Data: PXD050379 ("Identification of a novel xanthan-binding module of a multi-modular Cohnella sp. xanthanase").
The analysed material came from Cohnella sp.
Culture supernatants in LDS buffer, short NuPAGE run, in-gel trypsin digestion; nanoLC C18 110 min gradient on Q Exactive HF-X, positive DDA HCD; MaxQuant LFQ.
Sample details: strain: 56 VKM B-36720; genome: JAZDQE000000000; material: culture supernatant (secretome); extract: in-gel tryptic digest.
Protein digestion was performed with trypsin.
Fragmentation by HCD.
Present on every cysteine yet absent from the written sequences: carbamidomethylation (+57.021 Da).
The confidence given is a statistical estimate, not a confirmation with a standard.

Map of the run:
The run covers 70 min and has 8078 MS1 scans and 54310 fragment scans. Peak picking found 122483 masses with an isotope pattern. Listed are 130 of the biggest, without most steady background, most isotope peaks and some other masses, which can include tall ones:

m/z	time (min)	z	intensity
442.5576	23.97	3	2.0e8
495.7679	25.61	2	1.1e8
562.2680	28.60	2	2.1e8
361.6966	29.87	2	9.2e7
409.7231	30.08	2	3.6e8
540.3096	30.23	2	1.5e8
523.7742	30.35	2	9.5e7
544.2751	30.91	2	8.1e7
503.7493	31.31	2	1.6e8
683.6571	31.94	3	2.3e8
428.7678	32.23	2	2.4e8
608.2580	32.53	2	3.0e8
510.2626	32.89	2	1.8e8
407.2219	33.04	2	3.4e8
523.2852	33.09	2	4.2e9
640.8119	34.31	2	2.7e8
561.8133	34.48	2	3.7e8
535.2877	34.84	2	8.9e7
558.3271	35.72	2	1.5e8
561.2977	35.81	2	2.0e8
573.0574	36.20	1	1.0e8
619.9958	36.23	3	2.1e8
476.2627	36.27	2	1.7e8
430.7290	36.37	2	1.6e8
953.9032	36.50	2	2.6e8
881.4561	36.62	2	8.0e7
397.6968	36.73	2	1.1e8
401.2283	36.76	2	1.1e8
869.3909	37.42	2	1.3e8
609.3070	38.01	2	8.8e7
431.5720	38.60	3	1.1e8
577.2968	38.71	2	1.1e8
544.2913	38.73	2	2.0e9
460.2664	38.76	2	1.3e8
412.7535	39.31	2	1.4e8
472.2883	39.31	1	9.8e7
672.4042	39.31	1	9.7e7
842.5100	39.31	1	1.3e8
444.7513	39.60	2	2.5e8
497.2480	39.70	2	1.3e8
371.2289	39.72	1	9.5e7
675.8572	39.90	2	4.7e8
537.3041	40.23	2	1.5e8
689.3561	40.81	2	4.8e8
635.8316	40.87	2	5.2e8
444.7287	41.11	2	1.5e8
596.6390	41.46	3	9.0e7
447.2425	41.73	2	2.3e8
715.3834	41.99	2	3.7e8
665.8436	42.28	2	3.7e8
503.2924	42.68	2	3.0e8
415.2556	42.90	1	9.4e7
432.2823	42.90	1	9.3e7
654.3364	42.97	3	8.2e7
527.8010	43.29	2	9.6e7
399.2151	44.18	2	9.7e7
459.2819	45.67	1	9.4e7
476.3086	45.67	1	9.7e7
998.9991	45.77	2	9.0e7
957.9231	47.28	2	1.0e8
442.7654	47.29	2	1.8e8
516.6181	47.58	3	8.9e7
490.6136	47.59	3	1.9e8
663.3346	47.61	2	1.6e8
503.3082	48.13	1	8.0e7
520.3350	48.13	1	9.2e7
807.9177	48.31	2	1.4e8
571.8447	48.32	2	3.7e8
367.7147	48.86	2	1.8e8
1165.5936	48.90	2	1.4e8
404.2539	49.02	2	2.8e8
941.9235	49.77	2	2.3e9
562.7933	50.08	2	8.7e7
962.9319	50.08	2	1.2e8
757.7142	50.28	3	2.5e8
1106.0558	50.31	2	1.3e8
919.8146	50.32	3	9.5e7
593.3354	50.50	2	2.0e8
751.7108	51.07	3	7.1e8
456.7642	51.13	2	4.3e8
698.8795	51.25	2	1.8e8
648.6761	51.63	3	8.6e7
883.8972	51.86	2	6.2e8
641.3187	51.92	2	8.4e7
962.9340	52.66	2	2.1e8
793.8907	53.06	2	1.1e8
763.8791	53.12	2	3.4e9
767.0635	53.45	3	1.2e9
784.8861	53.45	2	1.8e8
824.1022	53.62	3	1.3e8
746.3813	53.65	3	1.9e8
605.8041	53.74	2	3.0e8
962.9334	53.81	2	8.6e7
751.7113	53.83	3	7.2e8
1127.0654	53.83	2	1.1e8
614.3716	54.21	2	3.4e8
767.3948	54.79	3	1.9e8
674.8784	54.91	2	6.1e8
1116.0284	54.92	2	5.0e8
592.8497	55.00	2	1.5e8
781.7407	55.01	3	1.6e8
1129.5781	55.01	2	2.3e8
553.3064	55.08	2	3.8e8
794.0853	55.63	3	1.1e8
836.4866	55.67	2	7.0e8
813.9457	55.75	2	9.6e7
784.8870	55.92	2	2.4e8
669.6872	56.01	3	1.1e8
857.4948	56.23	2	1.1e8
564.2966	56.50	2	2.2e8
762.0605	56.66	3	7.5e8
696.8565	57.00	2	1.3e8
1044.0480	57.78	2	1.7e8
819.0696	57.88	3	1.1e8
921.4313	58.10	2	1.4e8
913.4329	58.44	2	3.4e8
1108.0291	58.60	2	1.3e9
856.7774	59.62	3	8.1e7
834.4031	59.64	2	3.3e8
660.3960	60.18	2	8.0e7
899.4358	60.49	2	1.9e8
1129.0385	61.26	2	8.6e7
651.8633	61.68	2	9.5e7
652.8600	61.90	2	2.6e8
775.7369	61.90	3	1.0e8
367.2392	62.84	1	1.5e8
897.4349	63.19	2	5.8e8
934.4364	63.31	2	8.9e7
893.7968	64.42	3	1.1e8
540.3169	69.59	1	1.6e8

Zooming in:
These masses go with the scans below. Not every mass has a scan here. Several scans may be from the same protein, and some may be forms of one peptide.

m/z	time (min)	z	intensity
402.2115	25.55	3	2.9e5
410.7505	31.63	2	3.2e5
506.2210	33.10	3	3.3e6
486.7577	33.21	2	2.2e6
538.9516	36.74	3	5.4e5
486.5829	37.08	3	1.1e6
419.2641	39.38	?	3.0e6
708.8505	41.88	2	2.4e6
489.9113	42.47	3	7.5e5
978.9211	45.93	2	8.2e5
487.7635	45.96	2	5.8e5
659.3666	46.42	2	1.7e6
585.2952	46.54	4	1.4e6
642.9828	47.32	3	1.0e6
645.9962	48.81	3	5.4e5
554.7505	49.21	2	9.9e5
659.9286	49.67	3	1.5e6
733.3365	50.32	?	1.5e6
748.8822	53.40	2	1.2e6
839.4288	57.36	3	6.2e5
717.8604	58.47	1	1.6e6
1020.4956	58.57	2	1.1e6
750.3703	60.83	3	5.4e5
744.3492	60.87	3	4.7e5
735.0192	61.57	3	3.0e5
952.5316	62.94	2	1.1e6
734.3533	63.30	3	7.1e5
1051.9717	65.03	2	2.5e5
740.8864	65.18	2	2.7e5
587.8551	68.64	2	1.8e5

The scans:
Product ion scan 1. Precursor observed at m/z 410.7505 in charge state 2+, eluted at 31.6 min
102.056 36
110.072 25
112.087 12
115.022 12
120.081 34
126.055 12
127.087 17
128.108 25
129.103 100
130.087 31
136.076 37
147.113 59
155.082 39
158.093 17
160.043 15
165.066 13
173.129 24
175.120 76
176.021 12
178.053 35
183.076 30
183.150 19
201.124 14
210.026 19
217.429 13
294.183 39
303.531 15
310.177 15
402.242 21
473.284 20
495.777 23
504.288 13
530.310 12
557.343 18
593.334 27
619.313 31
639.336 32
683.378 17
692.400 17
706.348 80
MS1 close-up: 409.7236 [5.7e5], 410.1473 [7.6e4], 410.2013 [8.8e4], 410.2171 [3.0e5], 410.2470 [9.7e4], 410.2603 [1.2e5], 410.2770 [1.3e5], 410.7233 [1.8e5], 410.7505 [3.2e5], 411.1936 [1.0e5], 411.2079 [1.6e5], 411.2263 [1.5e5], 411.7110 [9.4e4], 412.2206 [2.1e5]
Putative peptide: KVIADFK
Confidence: fair
Source protein: Extracellular solute-binding protein (KB449_07320, A0ABT6TFN7, Cohnella hashimotonis), if the peptide is right
Identified fragments: 147.113 is y1 | 294.183 is y2 | 593.334 is y5 | 692.400 is y6 | 129.103 is y1-H2O | 130.087 is y1-NH3 | 402.242 is precursor-NH3++ | 120.081 is immonium F

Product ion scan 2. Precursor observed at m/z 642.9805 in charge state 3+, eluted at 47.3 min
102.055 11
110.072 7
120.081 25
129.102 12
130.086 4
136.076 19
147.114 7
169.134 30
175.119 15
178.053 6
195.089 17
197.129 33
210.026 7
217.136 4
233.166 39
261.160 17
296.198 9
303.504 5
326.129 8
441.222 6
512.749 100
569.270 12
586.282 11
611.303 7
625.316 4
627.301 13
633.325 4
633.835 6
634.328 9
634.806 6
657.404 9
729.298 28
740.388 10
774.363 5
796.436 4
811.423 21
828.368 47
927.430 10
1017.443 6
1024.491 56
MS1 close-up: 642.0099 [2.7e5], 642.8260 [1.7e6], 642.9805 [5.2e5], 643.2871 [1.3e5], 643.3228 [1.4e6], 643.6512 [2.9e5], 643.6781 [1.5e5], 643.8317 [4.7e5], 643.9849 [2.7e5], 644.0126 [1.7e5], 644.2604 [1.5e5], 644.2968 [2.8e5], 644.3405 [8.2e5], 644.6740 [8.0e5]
Putative peptide: GHMITAYENVALWHER
Confidence: firm
Source protein: Adenylosuccinate lyase (purB, A0ABT6TMW2, Cohnella hashimotonis)
Identified fragments: 175.119 is y1 | 441.222 is y3 | 627.301 is y4 | 740.388 is y5 | 811.423 is y6 | 195.089 is b2 | 326.129 is b3 | 611.303 is b6 | 774.363 is b7 | 1017.443 is b9 | 102.055 is immonium E | 110.072 is immonium H | 136.076 is immonium Y

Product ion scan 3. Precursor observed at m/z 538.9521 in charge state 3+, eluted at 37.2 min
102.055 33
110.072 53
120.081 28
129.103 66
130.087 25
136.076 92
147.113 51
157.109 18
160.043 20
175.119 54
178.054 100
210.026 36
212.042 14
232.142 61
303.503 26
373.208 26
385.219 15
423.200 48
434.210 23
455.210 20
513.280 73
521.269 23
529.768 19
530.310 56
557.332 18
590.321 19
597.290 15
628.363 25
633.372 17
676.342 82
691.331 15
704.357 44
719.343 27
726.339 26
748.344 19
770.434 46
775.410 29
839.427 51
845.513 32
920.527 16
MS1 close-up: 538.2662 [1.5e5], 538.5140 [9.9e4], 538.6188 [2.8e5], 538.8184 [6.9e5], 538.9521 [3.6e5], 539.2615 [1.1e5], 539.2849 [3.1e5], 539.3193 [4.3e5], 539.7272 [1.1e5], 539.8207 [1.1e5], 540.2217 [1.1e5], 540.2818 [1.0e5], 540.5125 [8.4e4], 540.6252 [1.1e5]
Putative peptide: RLDQYVLESHPEK at M+1
Confidence: firm
Source protein: Glycoside hydrolase family 15 protein (KB449_10130, A0ABT6TEQ1, Cohnella hashimotonis)
Identified fragments: 147.113 is y1 | 373.208 is y3 | 726.339 is y6 | 839.427 is y7 | 385.219 is b3 | 513.280 is b4 | 676.342 is b5 | 775.410 is b6 | 129.103 is y1-H2O | 130.087 is y1-NH3 | 102.055 is immonium E | 110.072 is immonium H | 136.076 is immonium Y

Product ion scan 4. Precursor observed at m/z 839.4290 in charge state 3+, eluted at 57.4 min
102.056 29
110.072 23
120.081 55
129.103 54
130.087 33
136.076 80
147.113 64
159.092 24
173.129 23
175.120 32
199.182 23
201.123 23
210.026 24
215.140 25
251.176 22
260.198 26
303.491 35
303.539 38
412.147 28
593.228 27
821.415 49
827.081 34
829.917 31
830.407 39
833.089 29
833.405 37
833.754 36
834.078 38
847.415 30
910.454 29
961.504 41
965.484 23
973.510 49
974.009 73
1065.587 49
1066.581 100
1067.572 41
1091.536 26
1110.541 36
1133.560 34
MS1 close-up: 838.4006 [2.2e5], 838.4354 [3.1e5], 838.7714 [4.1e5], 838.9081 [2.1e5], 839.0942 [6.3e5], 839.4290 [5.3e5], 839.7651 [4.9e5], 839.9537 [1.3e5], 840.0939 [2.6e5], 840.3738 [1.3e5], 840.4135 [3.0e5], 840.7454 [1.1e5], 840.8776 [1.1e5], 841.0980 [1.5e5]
Putative peptide: unidentified

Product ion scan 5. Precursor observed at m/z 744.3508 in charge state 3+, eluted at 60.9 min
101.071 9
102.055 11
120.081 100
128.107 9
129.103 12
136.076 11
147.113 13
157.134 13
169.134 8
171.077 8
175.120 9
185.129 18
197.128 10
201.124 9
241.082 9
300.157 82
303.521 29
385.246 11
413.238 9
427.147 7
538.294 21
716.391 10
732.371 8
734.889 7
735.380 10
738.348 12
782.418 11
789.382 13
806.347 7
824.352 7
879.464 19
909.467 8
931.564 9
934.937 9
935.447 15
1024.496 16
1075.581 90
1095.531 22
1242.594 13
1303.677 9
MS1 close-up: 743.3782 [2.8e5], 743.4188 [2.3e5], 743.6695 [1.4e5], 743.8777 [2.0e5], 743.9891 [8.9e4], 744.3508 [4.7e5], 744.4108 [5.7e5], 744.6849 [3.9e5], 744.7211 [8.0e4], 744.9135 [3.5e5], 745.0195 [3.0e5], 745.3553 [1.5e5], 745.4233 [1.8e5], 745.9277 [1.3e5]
Putative peptide: QSFGSFTSFFADSW[+31.9898]SELKK
Confidence: speculative
Source protein: Protein translocase subunit SecE (secE, A0ABT6T950, Cohnella hashimotonis), if the peptide is right
Identified fragments: 147.113 is y1 | 909.467 is y7 | 1024.496 is y8 | 1095.531 is y9 | 1242.594 is y10 | 789.382 is y13++ | 934.937 is y16++ | 129.103 is y1-H2O | 824.352 is b8-H2O | 101.071 is a1 | 738.348 is precursor-H2O+++ | 102.055 is immonium E | 120.081 is immonium F

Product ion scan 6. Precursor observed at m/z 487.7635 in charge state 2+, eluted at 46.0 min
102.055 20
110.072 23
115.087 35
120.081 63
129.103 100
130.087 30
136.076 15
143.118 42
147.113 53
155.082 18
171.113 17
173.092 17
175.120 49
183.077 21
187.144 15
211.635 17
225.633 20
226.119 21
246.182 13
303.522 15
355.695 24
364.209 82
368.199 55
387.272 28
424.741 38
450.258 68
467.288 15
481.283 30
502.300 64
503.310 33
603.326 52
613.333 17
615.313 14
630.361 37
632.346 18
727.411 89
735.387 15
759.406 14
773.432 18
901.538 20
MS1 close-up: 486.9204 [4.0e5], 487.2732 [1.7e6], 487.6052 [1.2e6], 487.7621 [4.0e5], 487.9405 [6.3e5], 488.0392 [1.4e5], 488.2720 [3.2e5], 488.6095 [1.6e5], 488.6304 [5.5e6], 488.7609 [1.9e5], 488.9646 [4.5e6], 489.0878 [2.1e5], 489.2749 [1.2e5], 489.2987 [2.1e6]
Putative peptide: EAGLGNWVK at M+1
Confidence: firm
Source protein: Thiazole synthase (thiG, A0ABT6TCP9, Cohnella hashimotonis)
Identified fragments: 147.113 is y1 | 246.182 is y2 | 603.326 is y5 | 773.432 is y7 | 129.103 is y1-H2O | 130.087 is y1-NH3 | 183.077 is b2-H2O | 102.055 is a1 | 173.092 is a2

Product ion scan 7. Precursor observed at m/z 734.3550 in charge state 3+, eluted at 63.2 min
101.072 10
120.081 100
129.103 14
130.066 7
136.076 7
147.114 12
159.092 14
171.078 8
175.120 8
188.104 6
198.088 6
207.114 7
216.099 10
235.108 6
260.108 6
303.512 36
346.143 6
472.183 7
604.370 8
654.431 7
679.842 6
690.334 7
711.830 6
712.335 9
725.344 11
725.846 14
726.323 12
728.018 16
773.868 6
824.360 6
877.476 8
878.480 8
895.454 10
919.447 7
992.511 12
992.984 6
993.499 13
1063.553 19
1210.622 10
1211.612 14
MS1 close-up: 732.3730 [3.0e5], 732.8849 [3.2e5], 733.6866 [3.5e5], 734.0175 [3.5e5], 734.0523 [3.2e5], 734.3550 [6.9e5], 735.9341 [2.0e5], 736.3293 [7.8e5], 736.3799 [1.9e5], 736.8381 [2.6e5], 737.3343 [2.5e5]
Putative peptide: QSFGSFTSFFADSWSELKK at M+2
Confidence: good
Source protein: Protein translocase subunit SecE (secE, A0ABT6T950, Cohnella hashimotonis)
Identified fragments: 147.114 is y1 | 604.370 is y5 | 877.476 is y7 | 992.511 is y8 | 1063.553 is y9 | 1210.622 is y10 | 216.099 is b2 | 129.103 is y1-H2O | 198.088 is b2-H2O | 346.143 is b3-NH3 | 824.360 is b8-H2O | 101.072 is a1 | 188.104 is a2 | 728.018 is precursor-NH3+++ | 207.114 is internal SF-CO | 235.108 is internal SF | 120.081 is immonium F | 159.092 is immonium W | 878.480 is y7 M+1

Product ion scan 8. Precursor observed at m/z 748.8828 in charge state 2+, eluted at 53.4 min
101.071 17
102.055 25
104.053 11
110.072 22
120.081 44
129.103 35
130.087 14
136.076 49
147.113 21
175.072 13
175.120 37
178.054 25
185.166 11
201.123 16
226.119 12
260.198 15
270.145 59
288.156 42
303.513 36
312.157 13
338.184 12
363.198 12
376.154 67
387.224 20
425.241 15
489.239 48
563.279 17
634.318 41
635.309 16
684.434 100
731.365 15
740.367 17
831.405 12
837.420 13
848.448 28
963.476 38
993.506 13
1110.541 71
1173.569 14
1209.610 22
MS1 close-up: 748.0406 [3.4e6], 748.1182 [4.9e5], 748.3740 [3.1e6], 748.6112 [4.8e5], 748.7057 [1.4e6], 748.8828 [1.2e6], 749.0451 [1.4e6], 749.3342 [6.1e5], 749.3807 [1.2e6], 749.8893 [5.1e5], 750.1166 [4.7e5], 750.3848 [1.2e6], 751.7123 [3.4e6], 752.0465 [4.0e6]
Putative peptide: SSIVFDTIAAESTR
Confidence: firm
Source protein: UvrABC system protein A (DFP98_109181, A0A3D9JUH8, Cohnella phaseoli)
Identified fragments: 175.120 is y1 | 363.198 is y3 | 563.279 is y5 | 634.318 is y6 | 848.448 is y8 | 963.476 is y9 | 1110.541 is y10 | 1209.610 is y11 | 175.072 is b2 | 288.156 is b3 | 387.224 is b4 | 270.145 is b3-H2O | 740.367 is precursor-NH3++ | 201.123 is internal SI | 102.055 is immonium E | 120.081 is immonium F

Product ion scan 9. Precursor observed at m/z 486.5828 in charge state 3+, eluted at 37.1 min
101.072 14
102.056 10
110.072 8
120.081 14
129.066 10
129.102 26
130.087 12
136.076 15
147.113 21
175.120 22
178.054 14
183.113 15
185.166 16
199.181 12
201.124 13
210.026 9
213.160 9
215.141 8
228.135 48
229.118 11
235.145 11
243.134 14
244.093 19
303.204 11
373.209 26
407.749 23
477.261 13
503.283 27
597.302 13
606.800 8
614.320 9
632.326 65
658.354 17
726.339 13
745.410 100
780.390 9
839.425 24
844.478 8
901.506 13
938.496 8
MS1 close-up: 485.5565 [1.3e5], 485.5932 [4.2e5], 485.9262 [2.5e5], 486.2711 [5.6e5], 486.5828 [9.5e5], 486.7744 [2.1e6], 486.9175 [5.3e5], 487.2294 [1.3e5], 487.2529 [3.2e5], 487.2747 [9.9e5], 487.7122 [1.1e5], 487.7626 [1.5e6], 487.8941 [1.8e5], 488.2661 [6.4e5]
Putative peptide: LDQYVLESHPEK
Confidence: firm
Source protein: Glycoside hydrolase family 15 protein (KB449_10130, A0ABT6TEQ1, Cohnella hashimotonis)
Identified fragments: 147.113 is y1 | 373.209 is y3 | 597.302 is y5 | 726.339 is y6 | 839.425 is y7 | 938.496 is y8 | 229.118 is b2 | 129.102 is y1-H2O | 130.087 is y1-NH3 | 606.800 is y10-NH3++ | 201.124 is a2 | 101.072 is immonium Q | 102.056 is immonium E | 110.072 is immonium H | 136.076 is immonium Y
Probably mixed in: AGVLEAEGVK, charge 2, m/z 486.77; its peaks: 129.066 is b2 | 228.135 is b3 | 303.204 is y3 | 503.283 is y5 | 632.326 is y6 | 745.410 is y7 | 844.478 is y8 | 901.506 is y9

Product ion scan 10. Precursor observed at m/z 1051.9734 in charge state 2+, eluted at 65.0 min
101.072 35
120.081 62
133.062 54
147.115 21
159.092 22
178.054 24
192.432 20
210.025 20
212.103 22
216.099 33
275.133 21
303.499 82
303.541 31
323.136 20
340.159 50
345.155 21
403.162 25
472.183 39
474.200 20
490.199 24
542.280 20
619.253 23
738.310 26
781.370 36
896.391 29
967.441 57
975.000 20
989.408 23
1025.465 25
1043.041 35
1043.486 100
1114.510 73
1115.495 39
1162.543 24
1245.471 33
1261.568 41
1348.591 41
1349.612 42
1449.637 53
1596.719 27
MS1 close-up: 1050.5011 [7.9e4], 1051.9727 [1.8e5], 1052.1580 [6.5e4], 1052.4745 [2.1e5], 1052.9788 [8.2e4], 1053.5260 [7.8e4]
Putative peptide: QSFGSFTSFFADSW[+31.9898]SELK
Confidence: good
Source protein: Protein translocase subunit SecE (secE, A0ABT6T950, Cohnella hashimotonis)
Identified fragments: 147.115 is y1 | 781.370 is y6 | 896.391 is y7 | 967.441 is y8 | 1114.510 is y9 | 1261.568 is y10 | 1348.591 is y11 | 1449.637 is y12 | 1596.719 is y13 | 216.099 is b2 | 345.155 is b3-H2O | 403.162 is b4-NH3 | 490.199 is b5-NH3 | 738.310 is b7-NH3 | 101.072 is a1 | 120.081 is immonium F | 159.092 is immonium W

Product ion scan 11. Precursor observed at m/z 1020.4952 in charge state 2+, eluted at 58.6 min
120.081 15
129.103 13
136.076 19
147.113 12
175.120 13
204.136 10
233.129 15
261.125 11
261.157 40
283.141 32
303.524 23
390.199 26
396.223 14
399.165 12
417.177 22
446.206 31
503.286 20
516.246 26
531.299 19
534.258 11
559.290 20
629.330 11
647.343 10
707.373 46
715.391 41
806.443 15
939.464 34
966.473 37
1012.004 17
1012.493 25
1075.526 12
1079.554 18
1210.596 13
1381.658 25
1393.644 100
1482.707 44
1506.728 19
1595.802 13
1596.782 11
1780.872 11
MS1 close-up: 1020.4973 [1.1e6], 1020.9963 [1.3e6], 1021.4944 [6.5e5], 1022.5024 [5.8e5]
Putative peptide: EGFTVLPYTSDDPMQALR
Confidence: tentative
Source protein: Thiazole synthase (thiG, A0ABT6TCP9, Cohnella hashimotonis), if the peptide is right
Identified fragments: 175.120 is y1 | 715.391 is y6 | 1393.644 is y12 | 1506.728 is y13 | 534.258 is b5 | 647.343 is b6 | 417.177 is b4-H2O | 516.246 is b5-H2O | 629.330 is b6-H2O | 120.081 is immonium F | 136.076 is immonium Y

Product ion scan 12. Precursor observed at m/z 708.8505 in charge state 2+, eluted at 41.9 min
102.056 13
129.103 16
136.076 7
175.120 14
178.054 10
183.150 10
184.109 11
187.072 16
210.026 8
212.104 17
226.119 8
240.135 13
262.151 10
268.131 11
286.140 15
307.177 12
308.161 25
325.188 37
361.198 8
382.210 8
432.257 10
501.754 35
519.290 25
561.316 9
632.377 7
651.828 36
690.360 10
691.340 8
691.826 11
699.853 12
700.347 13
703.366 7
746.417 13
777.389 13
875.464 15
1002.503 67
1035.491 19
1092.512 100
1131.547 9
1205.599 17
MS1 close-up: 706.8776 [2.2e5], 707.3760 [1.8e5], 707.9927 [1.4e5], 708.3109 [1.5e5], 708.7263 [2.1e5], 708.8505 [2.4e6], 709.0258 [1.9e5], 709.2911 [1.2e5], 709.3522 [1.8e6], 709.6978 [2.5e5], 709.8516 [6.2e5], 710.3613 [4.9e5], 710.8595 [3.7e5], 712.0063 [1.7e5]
Putative peptide: NPIGCENISGLSR
Confidence: firm
Source protein: Adenylosuccinate lyase (purB, A0ABT6TMW2, Cohnella hashimotonis)
Identified fragments: 175.120 is y1 | 262.151 is y2 | 432.257 is y4 | 519.290 is y5 | 632.377 is y6 | 746.417 is y7 | 875.464 is y8 | 1035.491 is y9 | 1092.512 is y10 | 1205.599 is y11 | 651.828 is y12++ | 212.104 is b2 | 325.188 is b3 | 382.210 is b4 | 307.177 is b3-H2O | 308.161 is b3-NH3 | 184.109 is a2 | 102.056 is immonium E

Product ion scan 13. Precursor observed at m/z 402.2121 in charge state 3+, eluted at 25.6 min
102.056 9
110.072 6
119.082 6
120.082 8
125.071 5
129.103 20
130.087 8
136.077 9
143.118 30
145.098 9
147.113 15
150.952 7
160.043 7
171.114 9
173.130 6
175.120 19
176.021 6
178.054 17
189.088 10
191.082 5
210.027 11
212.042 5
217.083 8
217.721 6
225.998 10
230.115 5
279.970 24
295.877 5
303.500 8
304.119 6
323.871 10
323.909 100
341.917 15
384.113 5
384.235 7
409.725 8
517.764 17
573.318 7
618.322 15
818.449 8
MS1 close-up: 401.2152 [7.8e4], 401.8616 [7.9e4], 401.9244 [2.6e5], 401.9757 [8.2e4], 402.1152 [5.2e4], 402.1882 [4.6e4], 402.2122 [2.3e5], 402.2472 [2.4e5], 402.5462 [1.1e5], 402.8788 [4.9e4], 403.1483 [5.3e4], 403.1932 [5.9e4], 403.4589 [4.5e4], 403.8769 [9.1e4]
Putative peptide: AVSESLGEERK
Confidence: fair
Source protein: Adenylosuccinate lyase (purB, A0ABT6TMW2, Cohnella hashimotonis), if the peptide is right
Identified fragments: 147.113 is y1 | 618.322 is y5 | 818.449 is y7 | 409.725 is y7++ | 517.764 is y9++ | 171.114 is b2 | 129.103 is y1-H2O | 130.087 is y1-NH3 | 143.118 is a2 | 102.056 is immonium E

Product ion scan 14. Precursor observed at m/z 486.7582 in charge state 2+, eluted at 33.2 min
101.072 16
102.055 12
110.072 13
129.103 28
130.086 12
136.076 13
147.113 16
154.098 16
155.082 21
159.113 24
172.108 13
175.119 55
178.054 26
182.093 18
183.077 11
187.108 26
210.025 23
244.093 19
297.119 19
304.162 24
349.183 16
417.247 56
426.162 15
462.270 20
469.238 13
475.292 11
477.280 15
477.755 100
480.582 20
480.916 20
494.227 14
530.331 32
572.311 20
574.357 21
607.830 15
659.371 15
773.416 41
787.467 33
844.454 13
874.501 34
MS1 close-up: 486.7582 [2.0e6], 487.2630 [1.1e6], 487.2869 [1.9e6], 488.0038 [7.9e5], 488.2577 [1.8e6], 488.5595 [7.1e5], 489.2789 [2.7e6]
Putative peptide: QANEILER
Confidence: good
Source protein: Adenylosuccinate lyase (purB, A0ABT6TMW2, Cohnella hashimotonis)
Identified fragments: 175.119 is y1 | 304.162 is y2 | 417.247 is y3 | 530.331 is y4 | 659.371 is y5 | 773.416 is y6 | 844.454 is y7 | 182.093 is b2-H2O | 183.077 is b2-NH3 | 297.119 is b3-NH3 | 426.162 is b4-NH3 | 101.072 is a1 | 172.108 is a2 | 477.755 is precursor-H2O++ | 244.093 is internal NE | 102.055 is immonium E

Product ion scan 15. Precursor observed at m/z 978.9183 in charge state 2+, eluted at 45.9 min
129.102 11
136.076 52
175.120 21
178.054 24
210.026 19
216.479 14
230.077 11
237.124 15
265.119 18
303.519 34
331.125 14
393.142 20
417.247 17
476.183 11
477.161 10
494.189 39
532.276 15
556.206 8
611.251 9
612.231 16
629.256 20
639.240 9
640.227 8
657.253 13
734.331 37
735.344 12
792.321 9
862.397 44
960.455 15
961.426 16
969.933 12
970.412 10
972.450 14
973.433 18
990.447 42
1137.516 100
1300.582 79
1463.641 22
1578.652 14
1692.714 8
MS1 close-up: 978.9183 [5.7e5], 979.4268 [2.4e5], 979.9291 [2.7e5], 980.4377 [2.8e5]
Putative peptide: YTNDYYFQQSDDLER
Confidence: firm
Source protein: Glycoside hydrolase family 15 protein (KB449_10130, A0ABT6TEQ1, Cohnella hashimotonis)
Identified fragments: 175.120 is y1 | 417.247 is y3 | 532.276 is y4 | 734.331 is y6 | 862.397 is y7 | 990.447 is y8 | 1137.516 is y9 | 1300.582 is y10 | 1463.641 is y11 | 1578.652 is y12 | 1692.714 is y13 | 265.119 is b2 | 494.189 is b4 | 657.253 is b5 | 972.450 is y8-H2O | 973.433 is y8-NH3 | 476.183 is b4-H2O | 477.161 is b4-NH3 | 639.240 is b5-H2O | 640.227 is b5-NH3 | 237.124 is a2 | 629.256 is a5 | 970.412 is precursor-NH3++ | 230.077 is internal ND | 331.125 is internal TND | 393.142 is internal NDY | 556.206 is internal NDYY | 136.076 is immonium Y

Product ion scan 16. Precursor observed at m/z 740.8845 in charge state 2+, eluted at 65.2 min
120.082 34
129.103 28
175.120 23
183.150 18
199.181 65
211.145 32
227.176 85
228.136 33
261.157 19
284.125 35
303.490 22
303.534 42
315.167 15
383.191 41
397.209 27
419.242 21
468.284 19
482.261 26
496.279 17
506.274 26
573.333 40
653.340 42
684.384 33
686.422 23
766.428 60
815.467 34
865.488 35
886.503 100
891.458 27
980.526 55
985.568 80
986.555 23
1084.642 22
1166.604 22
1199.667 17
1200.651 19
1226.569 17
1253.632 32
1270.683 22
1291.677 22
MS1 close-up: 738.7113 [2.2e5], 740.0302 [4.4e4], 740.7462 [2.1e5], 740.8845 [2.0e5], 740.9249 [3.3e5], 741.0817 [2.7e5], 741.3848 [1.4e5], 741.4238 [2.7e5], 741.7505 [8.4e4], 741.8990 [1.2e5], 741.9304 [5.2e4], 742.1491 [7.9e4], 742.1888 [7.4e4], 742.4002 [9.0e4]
Putative peptide: LNSWDVLFSPFR
Confidence: firm
Source protein: Putative membrane protein (DFP98_101369, A0A3D9KRP7, Cohnella phaseoli)
Identified fragments: 175.120 is y1 | 419.242 is y3 | 506.274 is y4 | 653.340 is y5 | 766.428 is y6 | 865.488 is y7 | 980.526 is y8 | 1166.604 is y9 | 1253.632 is y10 | 228.136 is b2 | 315.167 is b3 | 120.082 is immonium F

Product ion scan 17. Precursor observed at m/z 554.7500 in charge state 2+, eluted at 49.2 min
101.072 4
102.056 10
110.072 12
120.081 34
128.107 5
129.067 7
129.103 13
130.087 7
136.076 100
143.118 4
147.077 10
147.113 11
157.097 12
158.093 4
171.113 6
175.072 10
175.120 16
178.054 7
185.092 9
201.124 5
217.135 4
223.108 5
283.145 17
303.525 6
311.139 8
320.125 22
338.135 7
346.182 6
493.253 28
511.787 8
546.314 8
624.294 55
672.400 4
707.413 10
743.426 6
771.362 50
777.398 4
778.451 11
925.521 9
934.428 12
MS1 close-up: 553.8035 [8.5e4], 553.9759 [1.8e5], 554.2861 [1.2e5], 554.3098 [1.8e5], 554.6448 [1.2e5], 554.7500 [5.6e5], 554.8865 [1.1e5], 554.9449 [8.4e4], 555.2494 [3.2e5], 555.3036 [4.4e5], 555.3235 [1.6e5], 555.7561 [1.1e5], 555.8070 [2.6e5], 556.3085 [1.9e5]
Putative peptide: SSYFMFNGR
Confidence: firm
Source protein: Glycoside hydrolase family 15 protein (KB449_10130, A0ABT6TEQ1, Cohnella hashimotonis)
Identified fragments: 175.120 is y1 | 346.182 is y3 | 493.253 is y4 | 624.294 is y5 | 771.362 is y6 | 934.428 is y7 | 175.072 is b2 | 338.135 is b3 | 158.093 is y1-NH3 | 320.125 is b3-H2O | 147.077 is a2 | 283.145 is internal YF-CO | 311.139 is internal YF | 120.081 is immonium F | 136.076 is immonium Y

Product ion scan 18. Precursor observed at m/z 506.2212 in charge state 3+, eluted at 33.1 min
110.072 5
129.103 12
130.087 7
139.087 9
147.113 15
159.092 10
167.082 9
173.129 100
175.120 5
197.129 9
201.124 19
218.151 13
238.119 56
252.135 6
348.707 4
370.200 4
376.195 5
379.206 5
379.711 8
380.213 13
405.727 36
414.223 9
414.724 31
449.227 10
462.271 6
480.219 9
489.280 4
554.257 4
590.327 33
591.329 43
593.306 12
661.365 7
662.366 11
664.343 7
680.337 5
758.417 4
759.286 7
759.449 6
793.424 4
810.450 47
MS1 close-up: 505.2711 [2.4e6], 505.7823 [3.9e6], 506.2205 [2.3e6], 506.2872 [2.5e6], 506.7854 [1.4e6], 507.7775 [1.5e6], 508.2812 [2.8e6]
Putative peptide: QISDQWGEECHK
Confidence: tentative
Source protein: Uncharacterized protein (KB449_17375, A0ABT6TLR5, Cohnella hashimotonis), if the peptide is right
Identified fragments: 147.113 is y1 | 129.103 is y1-H2O | 130.087 is y1-NH3 | 554.257 is b5-H2O | 110.072 is immonium H | 159.092 is immonium W

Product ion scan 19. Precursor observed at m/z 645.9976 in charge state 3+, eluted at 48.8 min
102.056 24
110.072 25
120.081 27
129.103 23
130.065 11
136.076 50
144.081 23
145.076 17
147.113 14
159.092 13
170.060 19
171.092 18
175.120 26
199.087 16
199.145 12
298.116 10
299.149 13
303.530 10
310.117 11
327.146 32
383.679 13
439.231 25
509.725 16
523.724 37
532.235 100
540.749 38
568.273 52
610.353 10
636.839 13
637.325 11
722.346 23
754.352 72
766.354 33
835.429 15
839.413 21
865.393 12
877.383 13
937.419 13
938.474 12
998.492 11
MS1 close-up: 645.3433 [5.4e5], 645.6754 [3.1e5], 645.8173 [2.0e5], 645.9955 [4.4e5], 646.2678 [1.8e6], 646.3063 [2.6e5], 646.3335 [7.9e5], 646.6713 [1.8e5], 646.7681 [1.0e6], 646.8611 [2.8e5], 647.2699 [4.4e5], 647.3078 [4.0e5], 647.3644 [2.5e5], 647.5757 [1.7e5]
Putative peptide: HDGLGLELYVNDGIHQR
Confidence: good
Source protein: Glycoside hydrolase family 15 protein (KB449_10130, A0ABT6TEQ1, Cohnella hashimotonis)
Identified fragments: 175.120 is y1 | 610.353 is y5 | 839.413 is y7 | 938.474 is y8 | 310.117 is b3 | 722.346 is b7 | 835.429 is b8 | 998.492 is b9 | 102.056 is immonium E | 110.072 is immonium H | 136.076 is immonium Y

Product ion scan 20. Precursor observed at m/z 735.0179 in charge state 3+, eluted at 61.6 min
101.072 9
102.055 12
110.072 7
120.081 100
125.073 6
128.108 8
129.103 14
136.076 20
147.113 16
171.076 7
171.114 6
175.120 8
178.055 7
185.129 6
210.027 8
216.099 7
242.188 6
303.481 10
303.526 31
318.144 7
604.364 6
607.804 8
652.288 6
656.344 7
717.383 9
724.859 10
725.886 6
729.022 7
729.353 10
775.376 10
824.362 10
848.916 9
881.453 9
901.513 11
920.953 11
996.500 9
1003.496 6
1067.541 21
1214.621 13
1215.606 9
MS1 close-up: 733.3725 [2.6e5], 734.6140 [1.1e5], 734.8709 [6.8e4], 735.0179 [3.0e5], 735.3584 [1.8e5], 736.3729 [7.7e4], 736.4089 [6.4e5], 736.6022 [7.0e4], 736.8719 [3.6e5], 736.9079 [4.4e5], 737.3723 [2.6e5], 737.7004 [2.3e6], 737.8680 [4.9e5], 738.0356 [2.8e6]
Relative to scan 10, this peptide measures about 100.10 Da heavier. Recurring here: that scan's b2 and y1. Moved by the same mass: scan 10's y7 to 996.500 (y8 here), y8 to 1067.541 (y9 here), y9 to 1214.621 (y10 here).
Putative peptide: QSFGSFTSFFADSW[+3.9949]SELKK
Confidence: good
Source protein: Protein translocase subunit SecE (secE, A0ABT6T950, Cohnella hashimotonis)
Identified fragments: 147.113 is y1 | 604.364 is y5 | 996.500 is y8 | 1067.541 is y9 | 1214.621 is y10 | 607.804 is y10++ | 724.859 is y12++ | 775.376 is y13++ | 848.916 is y14++ | 920.953 is y16++ | 216.099 is b2 | 129.103 is y1-H2O | 824.362 is b8-H2O | 101.072 is a1 | 729.022 is precursor-H2O+++ | 729.353 is precursor-NH3+++ | 242.188 is internal LK | 102.055 is immonium E | 120.081 is immonium F

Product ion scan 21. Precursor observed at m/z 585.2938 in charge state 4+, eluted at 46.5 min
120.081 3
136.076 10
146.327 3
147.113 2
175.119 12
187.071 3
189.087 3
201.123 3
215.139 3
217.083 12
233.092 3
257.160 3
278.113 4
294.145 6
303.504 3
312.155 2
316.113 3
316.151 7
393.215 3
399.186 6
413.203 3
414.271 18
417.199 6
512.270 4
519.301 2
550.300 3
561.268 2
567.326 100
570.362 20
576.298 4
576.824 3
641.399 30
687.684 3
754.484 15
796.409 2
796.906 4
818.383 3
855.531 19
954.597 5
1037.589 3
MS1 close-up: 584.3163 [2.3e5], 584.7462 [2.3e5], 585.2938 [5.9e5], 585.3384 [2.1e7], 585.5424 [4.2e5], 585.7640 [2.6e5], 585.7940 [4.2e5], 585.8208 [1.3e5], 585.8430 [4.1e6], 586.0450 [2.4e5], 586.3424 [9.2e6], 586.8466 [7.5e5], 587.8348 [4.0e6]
Putative peptide: YNPDGTVGSSWHPYVVHGLPR
Confidence: good
Source protein: Glycoside hydrolase family 15 protein (KB449_10130, A0ABT6TEQ1, Cohnella hashimotonis)
Identified fragments: 175.119 is y1 | 1037.589 is y9 | 519.301 is y9++ | 512.270 is y13+++ | 796.409 is y14++ | 687.684 is y19+++ | 278.113 is b2 | 136.076 is immonium Y | 796.906 is y14++ M+1

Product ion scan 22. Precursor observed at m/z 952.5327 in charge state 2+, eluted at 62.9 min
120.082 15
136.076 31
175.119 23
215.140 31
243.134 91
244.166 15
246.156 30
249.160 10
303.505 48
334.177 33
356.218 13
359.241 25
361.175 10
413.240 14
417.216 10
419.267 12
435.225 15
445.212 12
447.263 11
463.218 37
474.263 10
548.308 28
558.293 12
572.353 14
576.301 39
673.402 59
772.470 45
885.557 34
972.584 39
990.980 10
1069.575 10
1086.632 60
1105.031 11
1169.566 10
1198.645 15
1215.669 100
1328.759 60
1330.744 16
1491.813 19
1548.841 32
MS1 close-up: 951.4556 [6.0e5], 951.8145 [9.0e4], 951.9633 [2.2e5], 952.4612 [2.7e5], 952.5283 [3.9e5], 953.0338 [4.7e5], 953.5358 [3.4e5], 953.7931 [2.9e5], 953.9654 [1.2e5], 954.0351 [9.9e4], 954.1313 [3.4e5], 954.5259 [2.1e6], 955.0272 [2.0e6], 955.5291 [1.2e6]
Putative peptide: unknown

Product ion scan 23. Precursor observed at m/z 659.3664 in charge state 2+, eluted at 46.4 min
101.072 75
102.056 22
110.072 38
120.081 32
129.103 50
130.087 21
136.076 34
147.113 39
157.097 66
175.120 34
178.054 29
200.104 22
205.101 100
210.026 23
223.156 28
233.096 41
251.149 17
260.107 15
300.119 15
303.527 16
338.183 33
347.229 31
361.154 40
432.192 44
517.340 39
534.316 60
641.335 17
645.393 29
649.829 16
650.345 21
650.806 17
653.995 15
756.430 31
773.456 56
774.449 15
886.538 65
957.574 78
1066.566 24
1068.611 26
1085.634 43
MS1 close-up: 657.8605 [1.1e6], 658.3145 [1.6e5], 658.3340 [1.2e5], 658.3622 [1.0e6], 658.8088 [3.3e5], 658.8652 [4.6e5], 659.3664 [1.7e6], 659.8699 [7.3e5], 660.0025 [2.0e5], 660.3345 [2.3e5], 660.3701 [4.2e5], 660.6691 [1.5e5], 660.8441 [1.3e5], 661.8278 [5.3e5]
Putative peptide: TMQAIQQGLSIK
Confidence: firm
Source protein: Glycoside hydrolase family 15 protein (KB449_10130, A0ABT6TEQ1, Cohnella hashimotonis)
Identified fragments: 147.113 is y1 | 347.229 is y3 | 517.340 is y5 | 645.393 is y6 | 773.456 is y7 | 886.538 is y8 | 957.574 is y9 | 1085.634 is y10 | 233.096 is b2 | 361.154 is b3 | 432.192 is b4 | 129.103 is y1-H2O | 130.087 is y1-NH3 | 756.430 is y7-NH3 | 1068.611 is y10-NH3 | 534.316 is y10-H2O++ | 205.101 is a2 | 200.104 is internal QA | 260.107 is internal MQ | 101.072 is immonium Q

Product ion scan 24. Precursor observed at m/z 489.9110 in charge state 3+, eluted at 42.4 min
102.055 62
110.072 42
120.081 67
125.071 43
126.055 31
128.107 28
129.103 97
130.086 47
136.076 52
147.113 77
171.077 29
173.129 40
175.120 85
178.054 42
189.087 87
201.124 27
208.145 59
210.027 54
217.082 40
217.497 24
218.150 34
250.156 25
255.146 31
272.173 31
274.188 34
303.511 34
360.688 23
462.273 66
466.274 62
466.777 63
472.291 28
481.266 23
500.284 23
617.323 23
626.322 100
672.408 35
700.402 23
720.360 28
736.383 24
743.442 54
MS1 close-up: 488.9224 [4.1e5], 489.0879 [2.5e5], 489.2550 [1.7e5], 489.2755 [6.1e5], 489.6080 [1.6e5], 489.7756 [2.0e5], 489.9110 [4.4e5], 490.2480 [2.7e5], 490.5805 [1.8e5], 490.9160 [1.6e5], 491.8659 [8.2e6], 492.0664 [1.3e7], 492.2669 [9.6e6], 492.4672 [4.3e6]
Putative peptide: SEFREVEEPFAK
Confidence: good
Source protein: Adenylosuccinate lyase (purB, A0ABT6TMW2, Cohnella hashimotonis)
Identified fragments: 147.113 is y1 | 218.150 is y2 | 462.273 is y4 | 720.360 is y6 | 360.688 is y6++ | 626.322 is y10++ | 217.082 is b2 | 129.103 is y1-H2O | 130.086 is y1-NH3 | 201.124 is y2-NH3 | 617.323 is y10-H2O++ | 189.087 is a2 | 102.055 is immonium E | 120.081 is immonium F

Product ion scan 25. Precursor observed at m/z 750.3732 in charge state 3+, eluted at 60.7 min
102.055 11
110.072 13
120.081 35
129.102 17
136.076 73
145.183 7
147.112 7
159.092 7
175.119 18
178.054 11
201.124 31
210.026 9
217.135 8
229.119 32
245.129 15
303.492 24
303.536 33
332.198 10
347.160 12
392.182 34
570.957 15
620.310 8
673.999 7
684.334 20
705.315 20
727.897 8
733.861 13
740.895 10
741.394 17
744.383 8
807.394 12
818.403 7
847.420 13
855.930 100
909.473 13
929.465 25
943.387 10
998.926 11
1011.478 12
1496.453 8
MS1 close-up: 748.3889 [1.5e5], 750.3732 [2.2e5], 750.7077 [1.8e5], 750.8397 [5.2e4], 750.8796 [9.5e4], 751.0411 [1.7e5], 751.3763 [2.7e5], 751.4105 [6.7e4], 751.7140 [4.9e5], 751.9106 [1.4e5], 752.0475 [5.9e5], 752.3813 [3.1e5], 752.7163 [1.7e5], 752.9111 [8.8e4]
Putative peptide: DLYFPFVGQLNHIGGQQCR
Confidence: firm
Source protein: Glycoside hydrolase family 15 protein (KB449_10130, A0ABT6TEQ1, Cohnella hashimotonis)
Identified fragments: 175.119 is y1 | 705.315 is y6 | 818.403 is y7 | 684.334 is y12++ | 855.930 is y15++ | 929.465 is y16++ | 229.119 is b2 | 392.182 is b3 | 847.420 is y15-NH3++ | 201.124 is a2 | 217.135 is internal FP-CO | 245.129 is internal FP | 110.072 is immonium H | 120.081 is immonium F | 136.076 is immonium Y

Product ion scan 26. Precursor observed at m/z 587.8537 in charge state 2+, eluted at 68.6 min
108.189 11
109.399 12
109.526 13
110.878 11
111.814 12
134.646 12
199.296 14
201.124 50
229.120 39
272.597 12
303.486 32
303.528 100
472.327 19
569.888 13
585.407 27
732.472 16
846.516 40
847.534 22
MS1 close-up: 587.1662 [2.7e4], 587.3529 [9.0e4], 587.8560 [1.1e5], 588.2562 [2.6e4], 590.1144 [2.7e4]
Putative peptide: DLVNFIAILR at M+1
Confidence: firm
Source protein: Adenylosuccinate lyase (purB, A0ABT6TMW2, Cohnella hashimotonis)
Identified fragments: 472.327 is y4 | 585.407 is y5 | 732.472 is y6 | 846.516 is y7 | 229.120 is b2 | 201.124 is a2

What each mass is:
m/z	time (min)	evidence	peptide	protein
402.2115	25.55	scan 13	AVSESLGEERK (uncertain)	purB, if the peptide is right
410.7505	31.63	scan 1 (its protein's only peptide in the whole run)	KVIADFK (uncertain)	Extracellular solute-binding protein (A0ABT6TFN7), if the peptide is right (rests on one peptide)
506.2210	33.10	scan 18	QISDQWGEECHK (uncertain)	Uncharacterized protein (A0ABT6TLR5), if the peptide is right
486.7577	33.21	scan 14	QANEILER	purB
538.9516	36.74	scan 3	RLDQYVLESHPEK at M+1	Glycoside hydrolase family 15 protein (A0ABT6TEQ1)
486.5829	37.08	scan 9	LDQYVLESHPEK	Glycoside hydrolase family 15 protein (A0ABT6TEQ1)
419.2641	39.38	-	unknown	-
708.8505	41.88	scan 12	NPIGCENISGLSR	purB
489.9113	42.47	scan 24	SEFREVEEPFAK	purB
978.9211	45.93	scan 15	YTNDYYFQQSDDLER	Glycoside hydrolase family 15 protein (A0ABT6TEQ1)
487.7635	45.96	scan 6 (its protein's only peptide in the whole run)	EAGLGNWVK at M+1	thiG (rests on one peptide)
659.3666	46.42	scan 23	TMQAIQQGLSIK	Glycoside hydrolase family 15 protein (A0ABT6TEQ1)
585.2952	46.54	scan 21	YNPDGTVGSSWHPYVVHGLPR	Glycoside hydrolase family 15 protein (A0ABT6TEQ1)
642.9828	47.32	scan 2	GHMITAYENVALWHER	purB
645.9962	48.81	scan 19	HDGLGLELYVNDGIHQR	Glycoside hydrolase family 15 protein (A0ABT6TEQ1)
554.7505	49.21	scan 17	SSYFMFNGR	Glycoside hydrolase family 15 protein (A0ABT6TEQ1)
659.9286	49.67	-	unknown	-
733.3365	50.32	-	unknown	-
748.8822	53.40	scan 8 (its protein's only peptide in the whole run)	SSIVFDTIAAESTR	UvrABC system protein A (A0A3D9JUH8) (rests on one peptide)
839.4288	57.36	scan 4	unknown	-
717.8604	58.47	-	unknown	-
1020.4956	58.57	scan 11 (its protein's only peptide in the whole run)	EGFTVLPYTSDDPMQALR (uncertain)	thiG, if the peptide is right (rests on one peptide)
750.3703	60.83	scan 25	DLYFPFVGQLNHIGGQQCR	Glycoside hydrolase family 15 protein (A0ABT6TEQ1)
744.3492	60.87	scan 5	QSFGSFTSFFADSW[+31.9898]SELKK (only a guess)	secE, if the peptide is right
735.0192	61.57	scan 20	QSFGSFTSFFADSW[+3.9949]SELKK	secE
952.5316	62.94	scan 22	unknown	-
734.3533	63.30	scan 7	QSFGSFTSFFADSWSELKK at M+2	secE
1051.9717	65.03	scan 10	QSFGSFTSFFADSW[+31.9898]SELK	secE
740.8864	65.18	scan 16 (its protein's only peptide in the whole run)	LNSWDVLFSPFR	Putative membrane protein (A0A3D9KRP7) (rests on one peptide)
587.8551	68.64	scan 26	DLVNFIAILR at M+1	purB

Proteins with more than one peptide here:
- Scans 2, 12, 14, 24 and 26: 5 peptides of Adenylosuccinate lyase (purB, A0ABT6TMW2, Cohnella hashimotonis). These scans cover residues 108-125, 246-257, 270-282 and 286-301 of its 431 residues. Scan 13 may belong here too.
- Scans 3, 9, 15, 17, 19, 21, 23 and 25: 8 peptides of Glycoside hydrolase family 15 protein (KB449_10130, A0ABT6TEQ1, Cohnella hashimotonis). These scans cover residues 24-42, 78-94, 148-156, 230-242, 353-373, 534-545 and 554-568 of its 661 residues.
- Scans 7, 10 and 20: 2 peptides of Protein translocase subunit SecE (secE, A0ABT6T950, Cohnella hashimotonis). These scans cover residues 9-27 of its 69 residues. Scan 5 may belong here too.